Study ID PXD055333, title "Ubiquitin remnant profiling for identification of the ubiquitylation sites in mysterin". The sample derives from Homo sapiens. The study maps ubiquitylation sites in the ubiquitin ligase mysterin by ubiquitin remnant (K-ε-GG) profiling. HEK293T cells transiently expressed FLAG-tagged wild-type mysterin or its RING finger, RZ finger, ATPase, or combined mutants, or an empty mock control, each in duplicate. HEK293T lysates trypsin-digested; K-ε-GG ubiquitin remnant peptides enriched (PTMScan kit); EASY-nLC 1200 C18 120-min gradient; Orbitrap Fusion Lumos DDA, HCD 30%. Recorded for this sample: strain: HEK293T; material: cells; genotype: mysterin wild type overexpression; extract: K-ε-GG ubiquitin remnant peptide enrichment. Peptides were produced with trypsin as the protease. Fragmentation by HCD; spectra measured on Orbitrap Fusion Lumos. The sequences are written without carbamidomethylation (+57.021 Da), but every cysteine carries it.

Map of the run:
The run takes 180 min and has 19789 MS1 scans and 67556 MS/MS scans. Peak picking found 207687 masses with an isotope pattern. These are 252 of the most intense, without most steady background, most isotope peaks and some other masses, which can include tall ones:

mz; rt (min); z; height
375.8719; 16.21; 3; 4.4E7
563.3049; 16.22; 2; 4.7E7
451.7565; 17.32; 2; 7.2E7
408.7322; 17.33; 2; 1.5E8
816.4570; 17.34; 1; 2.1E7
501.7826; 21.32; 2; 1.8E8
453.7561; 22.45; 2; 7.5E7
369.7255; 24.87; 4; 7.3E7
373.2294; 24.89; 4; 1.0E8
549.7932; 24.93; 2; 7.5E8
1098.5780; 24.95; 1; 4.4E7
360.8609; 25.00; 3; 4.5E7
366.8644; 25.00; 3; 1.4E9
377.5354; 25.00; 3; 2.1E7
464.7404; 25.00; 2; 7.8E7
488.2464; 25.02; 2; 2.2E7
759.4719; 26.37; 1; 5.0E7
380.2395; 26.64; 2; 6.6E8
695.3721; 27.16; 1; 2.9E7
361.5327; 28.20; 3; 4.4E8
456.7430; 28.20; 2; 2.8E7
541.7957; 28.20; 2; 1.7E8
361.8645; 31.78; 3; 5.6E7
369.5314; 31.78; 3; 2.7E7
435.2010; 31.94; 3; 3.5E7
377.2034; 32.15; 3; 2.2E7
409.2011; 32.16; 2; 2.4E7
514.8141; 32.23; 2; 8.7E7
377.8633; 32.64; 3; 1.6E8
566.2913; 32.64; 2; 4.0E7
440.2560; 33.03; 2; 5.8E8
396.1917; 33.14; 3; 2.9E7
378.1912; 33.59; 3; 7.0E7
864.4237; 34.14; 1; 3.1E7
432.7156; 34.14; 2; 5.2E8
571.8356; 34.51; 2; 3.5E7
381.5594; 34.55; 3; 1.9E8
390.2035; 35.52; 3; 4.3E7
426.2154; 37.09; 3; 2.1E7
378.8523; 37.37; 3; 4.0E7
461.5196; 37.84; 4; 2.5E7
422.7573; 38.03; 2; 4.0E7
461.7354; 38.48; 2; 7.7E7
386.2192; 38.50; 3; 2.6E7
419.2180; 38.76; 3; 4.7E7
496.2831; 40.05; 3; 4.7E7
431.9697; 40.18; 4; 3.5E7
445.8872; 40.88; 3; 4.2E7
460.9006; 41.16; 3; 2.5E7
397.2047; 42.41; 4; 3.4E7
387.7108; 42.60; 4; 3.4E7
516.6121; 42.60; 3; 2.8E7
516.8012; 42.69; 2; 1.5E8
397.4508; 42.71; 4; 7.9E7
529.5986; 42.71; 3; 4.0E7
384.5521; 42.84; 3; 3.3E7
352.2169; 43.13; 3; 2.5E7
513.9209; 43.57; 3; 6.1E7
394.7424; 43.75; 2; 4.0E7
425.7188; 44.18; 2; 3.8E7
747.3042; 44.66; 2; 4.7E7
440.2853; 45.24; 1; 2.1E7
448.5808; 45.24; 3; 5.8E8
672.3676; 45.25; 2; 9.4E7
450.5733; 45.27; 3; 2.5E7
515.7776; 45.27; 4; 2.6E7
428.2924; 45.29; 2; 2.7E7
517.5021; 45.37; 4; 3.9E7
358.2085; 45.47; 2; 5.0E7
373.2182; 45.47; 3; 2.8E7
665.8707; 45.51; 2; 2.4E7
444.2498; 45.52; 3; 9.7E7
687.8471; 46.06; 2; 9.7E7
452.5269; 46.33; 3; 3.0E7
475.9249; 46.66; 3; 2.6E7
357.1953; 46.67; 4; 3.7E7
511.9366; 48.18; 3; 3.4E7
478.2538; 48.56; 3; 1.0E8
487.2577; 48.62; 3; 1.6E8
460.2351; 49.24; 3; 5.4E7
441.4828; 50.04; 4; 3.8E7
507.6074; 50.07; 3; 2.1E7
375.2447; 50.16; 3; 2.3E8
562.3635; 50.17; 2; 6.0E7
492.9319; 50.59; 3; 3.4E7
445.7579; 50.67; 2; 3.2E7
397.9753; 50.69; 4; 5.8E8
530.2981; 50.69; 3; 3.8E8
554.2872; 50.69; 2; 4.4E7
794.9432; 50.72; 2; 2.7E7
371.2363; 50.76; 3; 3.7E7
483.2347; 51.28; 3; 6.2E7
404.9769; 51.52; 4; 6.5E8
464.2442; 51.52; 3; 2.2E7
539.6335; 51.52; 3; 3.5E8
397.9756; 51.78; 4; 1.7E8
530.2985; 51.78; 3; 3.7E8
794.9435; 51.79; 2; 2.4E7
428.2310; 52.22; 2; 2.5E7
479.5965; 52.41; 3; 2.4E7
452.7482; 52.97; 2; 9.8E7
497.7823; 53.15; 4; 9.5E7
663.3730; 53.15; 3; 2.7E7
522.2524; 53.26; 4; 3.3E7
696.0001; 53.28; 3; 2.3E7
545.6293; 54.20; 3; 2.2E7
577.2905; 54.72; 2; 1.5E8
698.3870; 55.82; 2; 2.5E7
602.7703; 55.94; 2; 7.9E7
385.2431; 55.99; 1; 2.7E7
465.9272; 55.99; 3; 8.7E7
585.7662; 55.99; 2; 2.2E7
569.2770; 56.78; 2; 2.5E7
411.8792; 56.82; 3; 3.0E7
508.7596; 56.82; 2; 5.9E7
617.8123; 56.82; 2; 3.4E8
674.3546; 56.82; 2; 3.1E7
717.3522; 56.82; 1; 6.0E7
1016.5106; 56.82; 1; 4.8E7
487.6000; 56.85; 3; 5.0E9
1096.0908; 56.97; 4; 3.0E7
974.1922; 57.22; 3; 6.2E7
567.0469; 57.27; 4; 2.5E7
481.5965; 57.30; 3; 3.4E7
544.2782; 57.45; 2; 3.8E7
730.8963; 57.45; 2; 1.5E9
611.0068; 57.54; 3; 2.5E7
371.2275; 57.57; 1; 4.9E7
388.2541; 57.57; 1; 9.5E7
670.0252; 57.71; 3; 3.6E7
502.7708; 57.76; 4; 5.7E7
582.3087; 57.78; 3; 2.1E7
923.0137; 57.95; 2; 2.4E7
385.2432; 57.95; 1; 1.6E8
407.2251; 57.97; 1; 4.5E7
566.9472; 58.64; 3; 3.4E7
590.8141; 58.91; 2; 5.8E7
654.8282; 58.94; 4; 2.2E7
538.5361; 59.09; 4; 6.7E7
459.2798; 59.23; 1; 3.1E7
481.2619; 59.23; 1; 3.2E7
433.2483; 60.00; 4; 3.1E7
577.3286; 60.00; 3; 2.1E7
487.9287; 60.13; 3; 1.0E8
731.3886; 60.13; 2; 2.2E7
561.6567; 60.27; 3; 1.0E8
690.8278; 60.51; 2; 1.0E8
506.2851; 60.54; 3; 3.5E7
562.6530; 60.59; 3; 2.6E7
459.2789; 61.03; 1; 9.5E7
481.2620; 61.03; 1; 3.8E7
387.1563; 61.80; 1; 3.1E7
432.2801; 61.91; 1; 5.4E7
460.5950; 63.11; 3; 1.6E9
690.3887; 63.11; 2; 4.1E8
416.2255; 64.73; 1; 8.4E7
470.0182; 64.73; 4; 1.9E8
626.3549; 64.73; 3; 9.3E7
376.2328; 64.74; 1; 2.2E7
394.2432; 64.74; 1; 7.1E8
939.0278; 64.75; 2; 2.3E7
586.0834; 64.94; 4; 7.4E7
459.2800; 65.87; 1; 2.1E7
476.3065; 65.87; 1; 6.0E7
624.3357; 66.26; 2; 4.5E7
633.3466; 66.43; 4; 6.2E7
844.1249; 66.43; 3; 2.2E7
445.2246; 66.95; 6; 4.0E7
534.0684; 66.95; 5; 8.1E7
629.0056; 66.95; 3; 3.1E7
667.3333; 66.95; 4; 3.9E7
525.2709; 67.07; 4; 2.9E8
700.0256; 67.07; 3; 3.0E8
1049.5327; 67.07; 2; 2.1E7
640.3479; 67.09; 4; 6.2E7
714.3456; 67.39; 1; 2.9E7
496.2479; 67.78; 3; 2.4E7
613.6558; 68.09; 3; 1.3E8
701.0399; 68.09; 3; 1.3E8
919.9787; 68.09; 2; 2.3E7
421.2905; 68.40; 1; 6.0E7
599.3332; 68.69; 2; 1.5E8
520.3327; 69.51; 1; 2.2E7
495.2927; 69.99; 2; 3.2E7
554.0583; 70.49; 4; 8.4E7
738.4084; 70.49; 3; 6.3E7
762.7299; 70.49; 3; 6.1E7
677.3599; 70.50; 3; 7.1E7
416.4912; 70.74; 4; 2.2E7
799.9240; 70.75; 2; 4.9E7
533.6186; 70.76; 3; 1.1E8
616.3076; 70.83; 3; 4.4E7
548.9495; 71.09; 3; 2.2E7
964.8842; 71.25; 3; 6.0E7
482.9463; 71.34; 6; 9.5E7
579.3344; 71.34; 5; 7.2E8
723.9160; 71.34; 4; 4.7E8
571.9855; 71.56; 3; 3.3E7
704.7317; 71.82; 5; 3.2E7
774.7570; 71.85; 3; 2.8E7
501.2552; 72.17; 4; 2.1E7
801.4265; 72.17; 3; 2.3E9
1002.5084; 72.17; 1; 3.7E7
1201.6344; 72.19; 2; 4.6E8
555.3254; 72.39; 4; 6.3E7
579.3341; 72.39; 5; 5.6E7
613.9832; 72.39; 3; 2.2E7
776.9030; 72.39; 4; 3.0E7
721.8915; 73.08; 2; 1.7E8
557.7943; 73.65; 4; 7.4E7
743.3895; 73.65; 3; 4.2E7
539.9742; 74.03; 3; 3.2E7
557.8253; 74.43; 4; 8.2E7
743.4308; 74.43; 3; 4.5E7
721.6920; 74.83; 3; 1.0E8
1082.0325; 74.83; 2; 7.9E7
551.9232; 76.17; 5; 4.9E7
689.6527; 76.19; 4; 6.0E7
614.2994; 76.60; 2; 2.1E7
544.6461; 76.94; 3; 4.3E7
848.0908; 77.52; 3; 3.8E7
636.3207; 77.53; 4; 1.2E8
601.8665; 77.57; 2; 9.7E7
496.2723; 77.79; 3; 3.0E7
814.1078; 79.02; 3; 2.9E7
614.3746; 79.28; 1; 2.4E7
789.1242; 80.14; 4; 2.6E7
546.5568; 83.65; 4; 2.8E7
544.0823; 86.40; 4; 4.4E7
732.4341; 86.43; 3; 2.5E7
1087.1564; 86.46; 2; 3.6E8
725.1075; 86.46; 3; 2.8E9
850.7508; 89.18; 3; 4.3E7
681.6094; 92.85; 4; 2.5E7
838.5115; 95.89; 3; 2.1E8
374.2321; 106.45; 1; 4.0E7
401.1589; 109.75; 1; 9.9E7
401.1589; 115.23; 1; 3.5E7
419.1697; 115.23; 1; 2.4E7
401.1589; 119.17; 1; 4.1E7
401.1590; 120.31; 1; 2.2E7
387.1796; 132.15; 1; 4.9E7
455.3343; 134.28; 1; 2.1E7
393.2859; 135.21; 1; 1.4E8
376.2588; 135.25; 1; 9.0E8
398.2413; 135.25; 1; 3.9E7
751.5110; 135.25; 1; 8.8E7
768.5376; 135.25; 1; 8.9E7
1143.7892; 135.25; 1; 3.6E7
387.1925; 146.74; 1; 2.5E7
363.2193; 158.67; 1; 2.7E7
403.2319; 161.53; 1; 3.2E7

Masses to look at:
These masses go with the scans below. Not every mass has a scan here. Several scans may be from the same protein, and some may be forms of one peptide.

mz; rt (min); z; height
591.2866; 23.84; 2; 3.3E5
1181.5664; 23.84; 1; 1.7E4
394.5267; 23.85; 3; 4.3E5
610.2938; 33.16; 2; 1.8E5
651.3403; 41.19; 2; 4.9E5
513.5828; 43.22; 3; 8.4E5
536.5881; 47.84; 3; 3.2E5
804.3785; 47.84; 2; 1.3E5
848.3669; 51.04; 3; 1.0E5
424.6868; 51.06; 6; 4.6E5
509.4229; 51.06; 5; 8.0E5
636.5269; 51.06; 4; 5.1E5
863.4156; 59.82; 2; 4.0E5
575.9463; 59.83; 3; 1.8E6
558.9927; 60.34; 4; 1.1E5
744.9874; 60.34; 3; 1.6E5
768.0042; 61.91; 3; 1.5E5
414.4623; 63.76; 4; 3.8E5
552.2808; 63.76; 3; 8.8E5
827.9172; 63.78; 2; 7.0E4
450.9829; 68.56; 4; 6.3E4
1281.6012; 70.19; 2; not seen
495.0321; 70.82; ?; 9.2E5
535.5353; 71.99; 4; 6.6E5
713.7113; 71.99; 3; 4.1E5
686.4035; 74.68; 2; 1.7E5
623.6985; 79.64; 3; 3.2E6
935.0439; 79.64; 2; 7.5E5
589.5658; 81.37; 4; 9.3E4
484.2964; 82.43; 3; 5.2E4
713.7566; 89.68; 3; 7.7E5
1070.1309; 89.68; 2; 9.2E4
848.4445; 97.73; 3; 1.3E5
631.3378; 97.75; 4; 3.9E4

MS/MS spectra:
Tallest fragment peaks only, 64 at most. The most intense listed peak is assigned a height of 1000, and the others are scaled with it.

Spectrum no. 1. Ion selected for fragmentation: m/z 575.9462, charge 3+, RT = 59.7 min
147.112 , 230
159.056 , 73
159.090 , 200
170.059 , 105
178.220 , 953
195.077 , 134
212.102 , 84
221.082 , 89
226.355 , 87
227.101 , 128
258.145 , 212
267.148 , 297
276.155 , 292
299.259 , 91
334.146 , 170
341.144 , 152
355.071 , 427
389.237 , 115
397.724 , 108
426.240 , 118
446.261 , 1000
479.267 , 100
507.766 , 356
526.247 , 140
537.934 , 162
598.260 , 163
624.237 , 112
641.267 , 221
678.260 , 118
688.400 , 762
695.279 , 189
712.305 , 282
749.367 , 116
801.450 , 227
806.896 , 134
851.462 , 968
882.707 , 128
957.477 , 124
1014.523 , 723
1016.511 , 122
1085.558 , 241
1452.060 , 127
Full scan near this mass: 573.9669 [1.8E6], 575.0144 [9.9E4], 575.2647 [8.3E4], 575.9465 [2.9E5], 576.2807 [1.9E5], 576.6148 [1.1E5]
Candidates, best first: {"NPENWAYYK[+114.0429]GLEK": "99%"}
Explained peaks:
147.112 y(1)+
159.090 imm W
195.077 b(2)-NH3+
212.102 b(2)+
227.101 int PE
258.145 y(2)-H2O+
276.155 y(2)+
341.144 b(3)+
389.237 y(3)+
426.240 y(6)++
446.261 y(4)+
507.766 y(7)++
537.934 y(12)+++
598.260 int PENWA
624.237 b(5)-NH3+
641.267 b(5)+
688.400 y(5)+
695.279 b(6)-NH3+
712.305 b(6)+
851.462 y(6)+
1014.523 y(7)+
1085.558 y(8)+

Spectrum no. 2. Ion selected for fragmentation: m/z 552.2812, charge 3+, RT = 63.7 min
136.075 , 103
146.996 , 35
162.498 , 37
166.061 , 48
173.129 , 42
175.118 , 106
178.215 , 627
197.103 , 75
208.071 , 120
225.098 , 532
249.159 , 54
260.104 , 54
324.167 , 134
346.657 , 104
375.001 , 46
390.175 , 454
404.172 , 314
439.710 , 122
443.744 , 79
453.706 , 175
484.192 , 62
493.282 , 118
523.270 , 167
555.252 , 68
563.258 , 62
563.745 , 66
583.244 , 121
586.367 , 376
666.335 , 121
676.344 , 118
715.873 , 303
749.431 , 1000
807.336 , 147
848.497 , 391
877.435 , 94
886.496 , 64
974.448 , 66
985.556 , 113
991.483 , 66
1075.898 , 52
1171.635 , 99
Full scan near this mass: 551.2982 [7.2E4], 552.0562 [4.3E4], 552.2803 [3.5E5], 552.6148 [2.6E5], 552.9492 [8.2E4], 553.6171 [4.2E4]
Candidates, best first: {"SHVCWHVYGLLQR": "99%"}
Explained peaks:
136.075 imm Y
175.118 y(1)+
197.103 a(2)+
225.098 b(2)+
324.167 b(3)+
404.172 b(6)++
453.706 b(7)++
484.192 b(4)+
493.282 y(8)++
523.270 y(12)+++
563.745 b(9)++
583.244 int HVCW
586.367 y(5)+
666.335 y(10)++
715.873 y(11)++
749.431 y(6)+
807.336 b(6)+
848.497 y(7)+
985.556 y(8)+
1171.635 y(9)+

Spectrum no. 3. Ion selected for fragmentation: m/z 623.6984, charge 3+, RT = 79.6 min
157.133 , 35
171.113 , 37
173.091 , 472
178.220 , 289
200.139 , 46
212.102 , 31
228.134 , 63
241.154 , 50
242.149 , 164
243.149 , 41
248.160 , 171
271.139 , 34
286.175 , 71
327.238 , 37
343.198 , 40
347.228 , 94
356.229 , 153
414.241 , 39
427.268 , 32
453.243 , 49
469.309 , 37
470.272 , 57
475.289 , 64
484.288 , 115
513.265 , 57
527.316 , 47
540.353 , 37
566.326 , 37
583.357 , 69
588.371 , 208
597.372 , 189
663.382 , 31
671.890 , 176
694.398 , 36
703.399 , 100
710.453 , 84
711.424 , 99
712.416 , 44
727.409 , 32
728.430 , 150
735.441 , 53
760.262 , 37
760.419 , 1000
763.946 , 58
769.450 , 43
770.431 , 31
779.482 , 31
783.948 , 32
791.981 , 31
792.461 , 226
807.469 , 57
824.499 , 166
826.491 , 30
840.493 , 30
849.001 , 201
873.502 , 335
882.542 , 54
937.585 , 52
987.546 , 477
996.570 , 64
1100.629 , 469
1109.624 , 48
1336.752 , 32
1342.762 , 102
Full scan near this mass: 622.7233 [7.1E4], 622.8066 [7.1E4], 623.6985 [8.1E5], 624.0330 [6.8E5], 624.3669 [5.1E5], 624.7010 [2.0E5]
Candidates, best first: {"TAIGALK[+114.0429]LNIGDLQVTK": "99%"}
Explained peaks:
171.113 int IG
173.091 b(2)+
200.139 int LN-CO
228.134 int LN
242.149 int LQ
248.160 y(2)+
286.175 b(3)+
343.198 b(4)+
347.228 y(3)+
356.229 int LK[+114.0429]
414.241 b(5)+
427.268 int ALK[+114.0429]
469.309 int LK[+114.0429]L
470.272 int K[+114.0429]LN
475.289 y(4)+
484.288 int GALK[+114.0429]
527.316 b(6)+
540.353 int ALK[+114.0429]L
583.357 int LK[+114.0429]LN
588.371 y(5)+
663.382 y(11)-NH3++
671.890 y(11)++
703.399 y(6)+
728.430 y(12)++
760.419 y(7)+
763.946 y(13)++
769.450 b(7)+
783.948 y(14)-NH3++
792.461 y(14)++
840.493 y(15)-NH3++
849.001 y(15)++
873.502 y(8)+
882.542 b(8)+
987.546 y(9)+
996.570 b(9)+
1100.629 y(10)+
1342.762 y(11)+

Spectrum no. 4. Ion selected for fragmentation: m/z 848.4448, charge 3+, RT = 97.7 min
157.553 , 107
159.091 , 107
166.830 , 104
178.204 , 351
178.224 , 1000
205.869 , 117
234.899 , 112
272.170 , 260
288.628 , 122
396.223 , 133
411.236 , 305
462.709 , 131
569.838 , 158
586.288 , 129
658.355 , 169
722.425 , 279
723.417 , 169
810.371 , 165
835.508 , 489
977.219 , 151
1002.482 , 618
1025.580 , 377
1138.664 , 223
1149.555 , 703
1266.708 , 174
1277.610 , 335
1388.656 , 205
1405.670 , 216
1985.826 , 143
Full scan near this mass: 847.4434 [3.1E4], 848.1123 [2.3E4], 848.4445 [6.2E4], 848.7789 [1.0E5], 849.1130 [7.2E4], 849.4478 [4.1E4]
Candidates, best first: {"QQLEEIRLKQEQQETSGTK[+114.0429]R": "60%"}
Explained peaks:
569.838 b(9)++
1002.482 y(8)-H2O+
1138.664 b(9)+
1266.708 b(10)+
1277.610 y(10)+
1388.656 y(11)-NH3+
1405.670 y(11)+

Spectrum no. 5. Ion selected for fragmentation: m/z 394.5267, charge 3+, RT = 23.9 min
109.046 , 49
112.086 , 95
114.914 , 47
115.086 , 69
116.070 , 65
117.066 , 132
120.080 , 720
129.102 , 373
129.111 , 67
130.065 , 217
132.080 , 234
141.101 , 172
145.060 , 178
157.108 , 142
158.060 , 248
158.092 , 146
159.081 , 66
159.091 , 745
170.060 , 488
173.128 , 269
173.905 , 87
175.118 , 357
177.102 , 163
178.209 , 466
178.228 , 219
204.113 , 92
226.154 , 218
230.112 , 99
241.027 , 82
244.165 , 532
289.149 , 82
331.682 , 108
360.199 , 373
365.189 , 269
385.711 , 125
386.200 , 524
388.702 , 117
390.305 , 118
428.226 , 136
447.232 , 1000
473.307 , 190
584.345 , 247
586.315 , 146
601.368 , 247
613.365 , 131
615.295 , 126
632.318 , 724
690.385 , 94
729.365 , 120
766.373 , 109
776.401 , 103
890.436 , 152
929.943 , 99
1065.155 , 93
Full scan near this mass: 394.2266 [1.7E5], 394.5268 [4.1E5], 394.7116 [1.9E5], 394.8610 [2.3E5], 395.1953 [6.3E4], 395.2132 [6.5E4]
Candidates, best first: {"SGFNSK[+114.0429]SGQR": "99%"}
Explained peaks:
112.086 imm R-NH3
117.066 a(2)+
120.080 imm F
145.060 b(2)+
157.108 y(1)-H2O+
158.092 y(1)-NH3+
175.118 y(1)+
360.199 y(3)+
388.702 y(6)++
447.232 y(4)+
776.401 y(6)+
890.436 y(7)+

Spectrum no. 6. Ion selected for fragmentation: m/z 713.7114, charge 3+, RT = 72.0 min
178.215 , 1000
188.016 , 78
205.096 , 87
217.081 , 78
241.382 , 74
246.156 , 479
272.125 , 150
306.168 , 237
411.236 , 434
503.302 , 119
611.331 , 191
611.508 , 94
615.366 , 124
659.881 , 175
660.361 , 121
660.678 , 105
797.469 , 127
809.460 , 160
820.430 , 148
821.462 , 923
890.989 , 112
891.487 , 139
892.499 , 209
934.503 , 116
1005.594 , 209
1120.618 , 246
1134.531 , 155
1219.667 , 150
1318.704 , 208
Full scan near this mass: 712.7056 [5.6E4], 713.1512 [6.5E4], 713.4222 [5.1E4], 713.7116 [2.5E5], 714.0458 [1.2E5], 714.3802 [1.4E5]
Candidates, best first: {"AAESYGK[+114.0429]VVDLAPLHLDAR": "99%"}
Explained peaks:
217.081 int ES
246.156 y(2)+
272.125 b(3)+
306.168 y(5)++
411.236 y(7)++
503.302 y(9)++
611.331 y(5)+
659.881 y(12)++
809.460 y(14)++
821.462 y(7)+
890.989 y(15)++
891.487 y(15)++ iso1
892.499 y(8)+
934.503 y(16)++
1005.594 y(9)+
1120.618 y(10)+
1134.531 b(10)+
1219.667 y(11)+

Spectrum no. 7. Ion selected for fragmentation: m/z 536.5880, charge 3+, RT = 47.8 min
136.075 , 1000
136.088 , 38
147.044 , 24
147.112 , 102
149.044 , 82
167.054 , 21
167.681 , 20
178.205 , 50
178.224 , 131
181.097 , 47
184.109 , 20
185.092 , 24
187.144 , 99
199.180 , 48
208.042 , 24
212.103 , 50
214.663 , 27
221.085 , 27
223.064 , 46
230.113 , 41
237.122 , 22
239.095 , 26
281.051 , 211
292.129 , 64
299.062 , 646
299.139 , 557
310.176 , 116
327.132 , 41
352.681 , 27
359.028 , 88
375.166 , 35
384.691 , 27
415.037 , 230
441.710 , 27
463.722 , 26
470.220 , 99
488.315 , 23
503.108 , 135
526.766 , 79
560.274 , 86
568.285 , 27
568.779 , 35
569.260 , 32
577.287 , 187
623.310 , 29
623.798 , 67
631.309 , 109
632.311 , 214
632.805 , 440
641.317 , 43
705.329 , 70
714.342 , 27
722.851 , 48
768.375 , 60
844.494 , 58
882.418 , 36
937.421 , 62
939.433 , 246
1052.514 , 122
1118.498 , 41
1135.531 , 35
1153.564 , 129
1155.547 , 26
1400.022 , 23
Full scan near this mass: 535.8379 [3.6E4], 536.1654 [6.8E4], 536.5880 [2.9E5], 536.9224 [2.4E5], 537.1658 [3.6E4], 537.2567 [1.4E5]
Candidates, best first: {"YYQTIGNHASYYK": "99%"}
Explained peaks:
136.075 imm Y
147.112 y(1)+
212.103 int QT-H2O
230.113 int QT
237.122 y(3)++
292.129 int YQ
299.139 a(2)+
310.176 y(2)+
327.132 b(2)+
384.691 y(6)++
441.710 y(7)++
470.220 y(8)++
526.766 y(9)++
560.274 y(4)+
568.285 y(10)-H2O++
568.779 y(10)-NH3++
577.287 y(10)++
631.309 y(5)+
632.311 y(11)-H2O++
632.805 y(11)-NH3++
641.317 y(11)++
714.342 y(12)-NH3++
722.851 y(12)++
768.375 y(6)+
882.418 y(7)+
939.433 y(8)+
1052.514 y(9)+
1118.498 b(10)-NH3+
1135.531 b(10)+
1153.564 y(10)+

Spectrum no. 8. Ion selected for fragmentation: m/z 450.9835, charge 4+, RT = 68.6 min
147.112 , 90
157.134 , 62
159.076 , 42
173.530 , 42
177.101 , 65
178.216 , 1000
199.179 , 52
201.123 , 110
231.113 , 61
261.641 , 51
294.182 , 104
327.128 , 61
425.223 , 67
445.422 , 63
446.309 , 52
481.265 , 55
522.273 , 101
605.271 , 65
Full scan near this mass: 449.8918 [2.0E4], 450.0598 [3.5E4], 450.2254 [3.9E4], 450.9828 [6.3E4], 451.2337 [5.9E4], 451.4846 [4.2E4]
Candidates, best first: {"EFALK[+114.0429]HLPNDPMFK": "90%"}
Explained peaks:
147.112 y(1)+
261.641 y(4)++
294.182 y(2)+
425.223 y(3)+
522.273 y(4)+

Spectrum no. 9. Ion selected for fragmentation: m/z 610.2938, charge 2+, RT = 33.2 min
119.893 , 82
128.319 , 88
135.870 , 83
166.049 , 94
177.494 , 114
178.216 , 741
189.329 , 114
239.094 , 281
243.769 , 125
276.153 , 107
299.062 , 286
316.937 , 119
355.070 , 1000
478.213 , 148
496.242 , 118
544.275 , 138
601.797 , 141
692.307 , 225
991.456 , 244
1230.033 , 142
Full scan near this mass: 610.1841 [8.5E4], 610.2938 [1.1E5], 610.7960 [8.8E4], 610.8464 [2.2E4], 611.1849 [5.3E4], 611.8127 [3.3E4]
Candidates, best first: {"EVGK[+114.0429]DVSDEK": "90%"}
Explained peaks:
276.153 y(2)+
478.213 y(4)+
496.242 y(8)++
692.307 y(6)+
991.456 y(8)+

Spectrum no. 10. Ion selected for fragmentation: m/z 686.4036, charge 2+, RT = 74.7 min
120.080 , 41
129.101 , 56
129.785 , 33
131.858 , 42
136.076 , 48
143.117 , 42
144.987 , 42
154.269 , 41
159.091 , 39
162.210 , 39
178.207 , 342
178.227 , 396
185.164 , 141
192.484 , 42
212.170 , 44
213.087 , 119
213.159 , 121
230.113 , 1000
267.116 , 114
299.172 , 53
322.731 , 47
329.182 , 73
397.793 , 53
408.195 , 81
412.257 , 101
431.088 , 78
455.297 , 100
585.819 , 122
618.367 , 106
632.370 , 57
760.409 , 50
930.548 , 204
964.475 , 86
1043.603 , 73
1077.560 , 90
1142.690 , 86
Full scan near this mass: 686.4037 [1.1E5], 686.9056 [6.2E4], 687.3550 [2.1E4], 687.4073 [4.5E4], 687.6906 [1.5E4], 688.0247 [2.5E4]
Candidates, best first: {"LVAQLYK[+114.0429]IVPN": "99%"}
Explained peaks:
136.076 imm Y
185.164 a(2)+
213.087 y(2)-NH3+
213.159 b(2)+
230.113 y(2)+
299.172 int VAQ
329.182 y(3)+
412.257 b(4)+
455.297 int K[+114.0429]IV
930.548 b(7)+
1142.690 b(9)+

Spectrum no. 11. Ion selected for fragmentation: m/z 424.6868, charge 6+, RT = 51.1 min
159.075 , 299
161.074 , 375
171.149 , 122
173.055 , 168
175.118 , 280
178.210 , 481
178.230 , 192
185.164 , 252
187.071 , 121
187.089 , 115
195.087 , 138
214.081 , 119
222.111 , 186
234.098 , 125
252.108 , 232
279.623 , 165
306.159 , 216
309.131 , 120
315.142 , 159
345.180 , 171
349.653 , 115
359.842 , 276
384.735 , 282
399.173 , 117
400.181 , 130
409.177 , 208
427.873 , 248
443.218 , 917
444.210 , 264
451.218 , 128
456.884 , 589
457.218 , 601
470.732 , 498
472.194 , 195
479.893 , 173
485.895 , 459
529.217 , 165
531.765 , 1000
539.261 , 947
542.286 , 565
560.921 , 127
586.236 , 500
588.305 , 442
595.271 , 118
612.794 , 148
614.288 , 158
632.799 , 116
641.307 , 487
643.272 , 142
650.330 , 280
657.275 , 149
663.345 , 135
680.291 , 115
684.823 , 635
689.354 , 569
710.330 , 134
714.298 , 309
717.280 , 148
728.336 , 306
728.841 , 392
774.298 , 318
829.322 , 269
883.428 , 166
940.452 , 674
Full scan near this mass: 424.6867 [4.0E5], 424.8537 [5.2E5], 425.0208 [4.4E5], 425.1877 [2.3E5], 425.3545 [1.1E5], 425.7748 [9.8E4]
Candidates, best first: {"GMGGHGYGGAGDASSGFHGGHFVHMR": "99%"}
Explained peaks:
159.075 int AS
161.074 a(2)+
173.055 int GD
175.118 y(1)+
187.071 int DA
195.087 int GH
222.111 y(3)++
252.108 int GGH
306.159 y(2)+
309.131 int GGHG
345.180 y(5)++
359.842 y(9)+++
427.873 y(11)+++
443.218 y(3)+
456.884 y(12)+++
457.218 y(12)+++ iso1
470.732 y(8)++
485.895 y(13)+++
539.261 y(9)++
542.286 y(4)+
612.794 y(10)++
632.799 y(11)-NH3++
641.307 y(11)++
684.823 y(12)++
689.354 y(5)+
717.280 b(8)+
728.336 y(13)++
728.841 y(13)++ iso1
774.298 b(9)+
883.428 y(7)+
940.452 y(8)+

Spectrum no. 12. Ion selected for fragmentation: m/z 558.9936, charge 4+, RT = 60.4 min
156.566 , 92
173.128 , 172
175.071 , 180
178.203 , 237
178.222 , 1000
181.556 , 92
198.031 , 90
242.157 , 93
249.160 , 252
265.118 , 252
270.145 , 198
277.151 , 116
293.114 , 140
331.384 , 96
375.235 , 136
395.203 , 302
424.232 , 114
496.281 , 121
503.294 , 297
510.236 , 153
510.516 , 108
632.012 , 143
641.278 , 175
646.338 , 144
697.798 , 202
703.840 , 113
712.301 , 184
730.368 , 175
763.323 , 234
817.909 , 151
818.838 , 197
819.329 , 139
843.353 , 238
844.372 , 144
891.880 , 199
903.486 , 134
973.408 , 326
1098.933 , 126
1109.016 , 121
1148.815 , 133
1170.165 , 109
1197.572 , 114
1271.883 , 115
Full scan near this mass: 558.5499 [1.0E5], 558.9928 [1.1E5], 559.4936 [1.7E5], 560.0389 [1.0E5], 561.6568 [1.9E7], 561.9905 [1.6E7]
Candidates, best first: {"SSLYEQMGDHK[+114.0429]MAMDGYR": "99%"}
Explained peaks:
175.071 b(2)+
270.145 b(3)-H2O+
395.203 y(3)+
510.236 y(4)+
641.278 y(5)+
697.798 y(11)++
712.301 y(6)+
763.323 y(12)++
818.838 y(13)-NH3++
843.353 y(7)+
891.880 y(14)++
973.408 y(15)++

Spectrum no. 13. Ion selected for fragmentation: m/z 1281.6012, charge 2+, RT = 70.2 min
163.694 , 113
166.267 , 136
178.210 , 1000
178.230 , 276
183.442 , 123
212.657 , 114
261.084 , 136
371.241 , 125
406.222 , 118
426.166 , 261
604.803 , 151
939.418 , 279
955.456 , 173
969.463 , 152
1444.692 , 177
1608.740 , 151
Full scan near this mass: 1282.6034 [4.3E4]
Candidates, best first: {"FYDLSSK[+114.0429]YYQTIGNHASYYK": "60%"}
Explained peaks:
426.166 b(3)+
939.418 y(8)+
955.456 b(7)+
1444.692 y(12)+

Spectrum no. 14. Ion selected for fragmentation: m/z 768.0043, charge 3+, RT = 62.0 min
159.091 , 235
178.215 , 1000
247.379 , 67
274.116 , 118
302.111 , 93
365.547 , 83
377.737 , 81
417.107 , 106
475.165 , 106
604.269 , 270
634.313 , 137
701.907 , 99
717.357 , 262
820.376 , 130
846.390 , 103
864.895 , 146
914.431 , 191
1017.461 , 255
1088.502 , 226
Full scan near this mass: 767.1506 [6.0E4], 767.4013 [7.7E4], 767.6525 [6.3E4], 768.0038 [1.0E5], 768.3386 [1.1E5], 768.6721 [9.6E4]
Candidates, best first: {"[+42.0106]-MDWVM[+15.9949]K[+114.0429]HNGPNDASDGTVR": "90%"}
Explained peaks:
159.091 imm W
475.165 b(3)+
634.313 y(6)+
820.376 y(8)+
864.895 y(15)++
914.431 y(16)++
1088.502 y(11)+

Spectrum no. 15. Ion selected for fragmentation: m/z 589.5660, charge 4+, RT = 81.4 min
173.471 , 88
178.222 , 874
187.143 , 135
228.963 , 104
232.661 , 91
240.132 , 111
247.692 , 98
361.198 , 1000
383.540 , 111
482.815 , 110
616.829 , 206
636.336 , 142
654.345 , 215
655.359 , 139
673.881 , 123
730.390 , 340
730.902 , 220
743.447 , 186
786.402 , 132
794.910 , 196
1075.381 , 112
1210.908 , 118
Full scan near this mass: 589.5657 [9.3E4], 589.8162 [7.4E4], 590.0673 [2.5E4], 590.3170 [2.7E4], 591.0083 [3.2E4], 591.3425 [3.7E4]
Candidates, best first: {"[-17.0265]-QKVDSLLENLEK[+114.0429]IEKEQSK": "55%", "[-17.0265]-QKVDSLLENLEKIEK[+114.0429]EQSK": "30%"}
Localization is not certain.
Explained peaks for the leading candidate:
240.132 b(2)+
616.829 y(9)++
636.336 b(6)-H2O+
654.345 b(6)+
730.390 y(11)++
786.402 y(12)-NH3++
794.910 y(12)++

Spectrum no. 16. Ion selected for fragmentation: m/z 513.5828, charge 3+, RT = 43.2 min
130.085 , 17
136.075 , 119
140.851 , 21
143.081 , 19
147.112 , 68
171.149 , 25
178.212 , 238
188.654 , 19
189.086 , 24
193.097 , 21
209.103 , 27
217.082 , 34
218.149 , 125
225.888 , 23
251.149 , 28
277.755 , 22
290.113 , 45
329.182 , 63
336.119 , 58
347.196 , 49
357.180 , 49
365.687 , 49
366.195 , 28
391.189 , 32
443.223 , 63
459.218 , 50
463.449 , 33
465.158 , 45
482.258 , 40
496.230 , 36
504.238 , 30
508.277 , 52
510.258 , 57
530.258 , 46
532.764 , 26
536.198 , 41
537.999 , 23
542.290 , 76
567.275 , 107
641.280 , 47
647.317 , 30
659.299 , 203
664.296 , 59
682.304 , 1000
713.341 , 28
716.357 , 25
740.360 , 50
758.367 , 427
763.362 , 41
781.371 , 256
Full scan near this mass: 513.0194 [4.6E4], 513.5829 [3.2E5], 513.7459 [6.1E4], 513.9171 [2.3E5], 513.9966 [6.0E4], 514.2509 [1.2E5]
Candidates, best first: unassigned

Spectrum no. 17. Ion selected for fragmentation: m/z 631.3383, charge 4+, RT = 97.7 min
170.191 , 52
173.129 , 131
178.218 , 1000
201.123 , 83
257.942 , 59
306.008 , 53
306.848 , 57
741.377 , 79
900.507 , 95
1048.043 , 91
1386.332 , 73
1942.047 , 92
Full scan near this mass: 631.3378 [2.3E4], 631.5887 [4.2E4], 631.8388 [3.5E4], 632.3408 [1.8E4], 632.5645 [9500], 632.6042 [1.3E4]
Candidates, best first: {"SLDLSGLELLSEHLDPK[+114.0429]LLCR": "60%"}
Explained peaks:
173.129 a(2)+
201.123 b(2)+
741.377 y(11)++
900.507 y(6)+

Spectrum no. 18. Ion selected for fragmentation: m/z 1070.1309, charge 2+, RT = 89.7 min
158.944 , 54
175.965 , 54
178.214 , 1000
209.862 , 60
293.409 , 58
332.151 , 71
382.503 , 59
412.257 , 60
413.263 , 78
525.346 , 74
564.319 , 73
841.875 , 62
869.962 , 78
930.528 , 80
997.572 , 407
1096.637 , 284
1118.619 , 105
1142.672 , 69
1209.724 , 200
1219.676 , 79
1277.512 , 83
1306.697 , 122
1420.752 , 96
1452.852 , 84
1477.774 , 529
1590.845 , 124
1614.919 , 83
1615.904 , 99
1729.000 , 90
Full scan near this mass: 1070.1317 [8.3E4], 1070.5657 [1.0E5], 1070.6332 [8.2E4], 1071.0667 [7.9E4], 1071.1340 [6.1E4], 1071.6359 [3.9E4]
Relative to scan 10, the neutral mass is about 767.45 Da heavier. The peaks in common include scan 10's b(4)+, b(7)+ and b(9)+. Shifted by that mass: scan 10's y(2)+ to 997.572 (y(9)+ here), y(3)+ to 1096.637 (y(10)+ here).
Candidates, best first: {"LVAQLYK[+114.0429]IVPNVLLEQGK": "90%"}
Explained peaks:
412.257 b(4)+
525.346 b(5)+
930.528 b(7)+
997.572 y(9)+
1096.637 y(10)+
1142.672 b(9)+
1209.724 y(11)+
1452.852 b(12)+
1614.919 y(13)+

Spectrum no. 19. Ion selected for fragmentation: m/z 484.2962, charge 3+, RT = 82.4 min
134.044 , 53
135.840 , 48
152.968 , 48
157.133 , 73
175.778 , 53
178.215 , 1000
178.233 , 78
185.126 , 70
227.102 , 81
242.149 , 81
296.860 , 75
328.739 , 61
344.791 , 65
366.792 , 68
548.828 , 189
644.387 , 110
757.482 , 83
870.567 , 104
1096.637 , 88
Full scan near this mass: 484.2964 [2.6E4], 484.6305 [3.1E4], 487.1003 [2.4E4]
Candidates, best first: {"LAGIPELLNK[+114.0429]LR": "99%"}
Explained peaks:
157.133 a(2)+
185.126 b(2)+
242.149 b(3)+
548.828 y(8)++
644.387 y(4)+
757.482 y(5)+
870.567 y(6)+
1096.637 y(8)+

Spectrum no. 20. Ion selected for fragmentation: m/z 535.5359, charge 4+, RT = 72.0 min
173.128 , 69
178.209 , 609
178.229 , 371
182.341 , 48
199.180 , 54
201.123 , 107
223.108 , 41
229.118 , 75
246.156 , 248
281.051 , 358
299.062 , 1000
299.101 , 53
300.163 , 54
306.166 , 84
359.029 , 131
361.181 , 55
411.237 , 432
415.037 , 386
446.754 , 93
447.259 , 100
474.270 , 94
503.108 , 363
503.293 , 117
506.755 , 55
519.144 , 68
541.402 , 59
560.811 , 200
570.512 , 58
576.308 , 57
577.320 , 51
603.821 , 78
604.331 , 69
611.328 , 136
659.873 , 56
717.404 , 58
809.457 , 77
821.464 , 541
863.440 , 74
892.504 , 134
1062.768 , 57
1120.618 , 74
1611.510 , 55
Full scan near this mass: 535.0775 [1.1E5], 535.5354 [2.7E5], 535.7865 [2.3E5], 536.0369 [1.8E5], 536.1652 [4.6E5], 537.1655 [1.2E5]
Same neutral mass as scan 6, at another charge and at about the same time. The peaks in common include that scan's y(5)++, y(7)+, y(7)++, y(8)+, y(9)++, y(10)+, y(12)++ and y(14)++.
Candidates, best first: {"AAESYGK[+114.0429]VVDLAPLHLDAR": "99%"}
Explained peaks:
246.156 y(2)+
306.166 y(5)++
361.181 y(3)+
411.237 y(7)++
446.754 y(8)++
447.259 y(8)++ iso1
474.270 y(4)+
503.293 y(9)++
560.811 y(10)++
611.328 y(5)+
659.873 y(12)++
809.457 y(14)++
821.464 y(7)+
892.504 y(8)+
1120.618 y(10)+

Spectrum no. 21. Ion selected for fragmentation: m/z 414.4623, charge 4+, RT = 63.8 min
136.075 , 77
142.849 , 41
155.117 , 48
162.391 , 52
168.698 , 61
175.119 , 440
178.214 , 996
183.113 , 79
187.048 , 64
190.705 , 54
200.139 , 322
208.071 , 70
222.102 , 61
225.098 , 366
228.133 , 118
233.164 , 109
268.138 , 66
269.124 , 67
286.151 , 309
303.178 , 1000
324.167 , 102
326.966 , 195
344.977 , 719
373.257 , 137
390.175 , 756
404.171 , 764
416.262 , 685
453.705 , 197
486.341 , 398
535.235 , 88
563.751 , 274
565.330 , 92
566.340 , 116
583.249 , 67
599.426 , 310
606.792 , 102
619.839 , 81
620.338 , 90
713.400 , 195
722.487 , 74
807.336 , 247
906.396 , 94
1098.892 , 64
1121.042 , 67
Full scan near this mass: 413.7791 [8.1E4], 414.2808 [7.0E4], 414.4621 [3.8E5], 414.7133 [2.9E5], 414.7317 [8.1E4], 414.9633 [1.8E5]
Same neutral mass as scan 2, in a different charge state and at about the same time. Recurring here: scan 2's b(2)+, b(3)+, b(6)+, b(6)++, b(7)++, b(9)++ and y(1)+.
Candidates, best first: {"SHVCWHVYGLLQR": "99%"}
Explained peaks:
136.075 imm Y
175.119 y(1)+
225.098 b(2)+
286.151 y(2)-NH3+
303.178 y(2)+
324.167 b(3)+
404.171 b(6)++
416.262 y(3)+
453.705 b(7)++
535.235 b(8)++
563.751 b(9)++
583.249 int HVCW
807.336 b(6)+
906.396 b(7)+

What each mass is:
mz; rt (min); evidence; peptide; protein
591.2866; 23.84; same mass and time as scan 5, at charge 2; SGFNSK[+114.0429]SGQR; HNRNPC
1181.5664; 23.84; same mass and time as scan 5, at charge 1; SGFNSK[+114.0429]SGQR; HNRNPC
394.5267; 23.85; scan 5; SGFNSK[+114.0429]SGQR; HNRNPC
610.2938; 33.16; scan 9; EVGK[+114.0429]DVSDEK; CS
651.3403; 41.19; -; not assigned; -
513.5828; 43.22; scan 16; not assigned; -
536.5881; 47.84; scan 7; YYQTIGNHASYYK; PSMD13
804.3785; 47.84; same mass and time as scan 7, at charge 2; YYQTIGNHASYYK; PSMD13
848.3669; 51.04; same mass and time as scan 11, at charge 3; GMGGHGYGGAGDASSGFHGGHFVHMR; HNRNPH3
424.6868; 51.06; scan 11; GMGGHGYGGAGDASSGFHGGHFVHMR; HNRNPH3
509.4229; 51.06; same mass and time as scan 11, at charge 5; GMGGHGYGGAGDASSGFHGGHFVHMR; HNRNPH3
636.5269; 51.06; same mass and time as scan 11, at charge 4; GMGGHGYGGAGDASSGFHGGHFVHMR; HNRNPH3
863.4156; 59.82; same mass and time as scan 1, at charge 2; NPENWAYYK[+114.0429]GLEK; NAA15
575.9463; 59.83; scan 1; NPENWAYYK[+114.0429]GLEK; NAA15
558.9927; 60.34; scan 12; SSLYEQMGDHK[+114.0429]MAMDGYR; GTF3C3
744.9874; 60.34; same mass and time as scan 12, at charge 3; SSLYEQMGDHK[+114.0429]MAMDGYR; GTF3C3
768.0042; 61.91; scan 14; [+42.0106]-MDWVM[+15.9949]K[+114.0429]HNGPNDASDGTVR; HNRNPH3
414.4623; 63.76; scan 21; SHVCWHVYGLLQR; NAA15 (or a close relative)
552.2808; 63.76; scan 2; SHVCWHVYGLLQR; NAA15 (or a close relative)
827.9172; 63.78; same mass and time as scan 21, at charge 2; SHVCWHVYGLLQR; NAA15 (or a close relative)
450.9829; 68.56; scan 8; EFALK[+114.0429]HLPNDPMFK; CS
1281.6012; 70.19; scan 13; FYDLSSK[+114.0429]YYQTIGNHASYYK (uncertain); PSMD13, if the peptide is right
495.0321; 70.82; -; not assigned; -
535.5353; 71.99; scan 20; AAESYGK[+114.0429]VVDLAPLHLDAR; GTF3C3
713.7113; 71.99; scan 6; AAESYGK[+114.0429]VVDLAPLHLDAR; GTF3C3
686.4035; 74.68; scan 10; LVAQLYK[+114.0429]IVPN; CS
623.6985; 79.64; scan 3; TAIGALK[+114.0429]LNIGDLQVTK; PSMD13
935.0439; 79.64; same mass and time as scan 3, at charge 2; TAIGALK[+114.0429]LNIGDLQVTK; PSMD13
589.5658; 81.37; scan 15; [-17.0265]-QKVDSLLENLEK[+114.0429]IEKEQSK (site uncertain); HNRNPC (or a close relative)
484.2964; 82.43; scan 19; LAGIPELLNK[+114.0429]LR; ANKRD13D
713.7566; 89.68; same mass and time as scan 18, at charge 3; LVAQLYK[+114.0429]IVPNVLLEQGK; CS
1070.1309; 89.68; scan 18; LVAQLYK[+114.0429]IVPNVLLEQGK; CS
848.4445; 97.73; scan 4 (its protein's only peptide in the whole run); QQLEEIRLKQEQQETSGTK[+114.0429]R (uncertain); TTLL13, if the peptide is right (rests on one peptide)
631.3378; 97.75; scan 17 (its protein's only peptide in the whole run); SLDLSGLELLSEHLDPK[+114.0429]LLCR (uncertain); LRWD1, if the peptide is right (rests on one peptide)

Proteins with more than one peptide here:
- Scans 1, 2 and 21: 2 peptides of N-alpha-acetyltransferase 15, NatA auxiliary subunit (NAA15, Q9BXJ9). These scans cover residues 79-91 and 254-266 of its 866 residues. 1 of the peptides could also come from a close relative.
- Scans 3 and 7: 2 peptides of 26S proteasome non-ATPase regulatory subunit 13 (PSMD13, Q9UNM6). These scans cover residues 116-132 and 162-174 of its 376 residues. Scan 13 may belong here too.
- Scans 5 and 15: 2 peptides of Heterogeneous nuclear ribonucleoproteins C1/C2 (HNRNPC, P07910). These scans cover residues 171-180 and 205-223 of its 306 residues. 1 of the peptides could also come from a close relative.
- Scans 6, 12 and 20: 2 peptides of General transcription factor 3C polypeptide 3 (GTF3C3, Q9Y5Q9). These scans cover residues 258-275 and 475-493 of its 886 residues.
- Scans 8, 9, 10 and 18: 4 peptides of Citrate synthase, mitochondrial (CS, O75390). These scans cover residues 318-327 and 362-393 of its 466 residues.
- Scans 11 and 14: 2 peptides of Heterogeneous nuclear ribonucleoprotein H3 (HNRNPH3, P31942). These scans cover residues 1-19 and 175-200 of its 346 residues.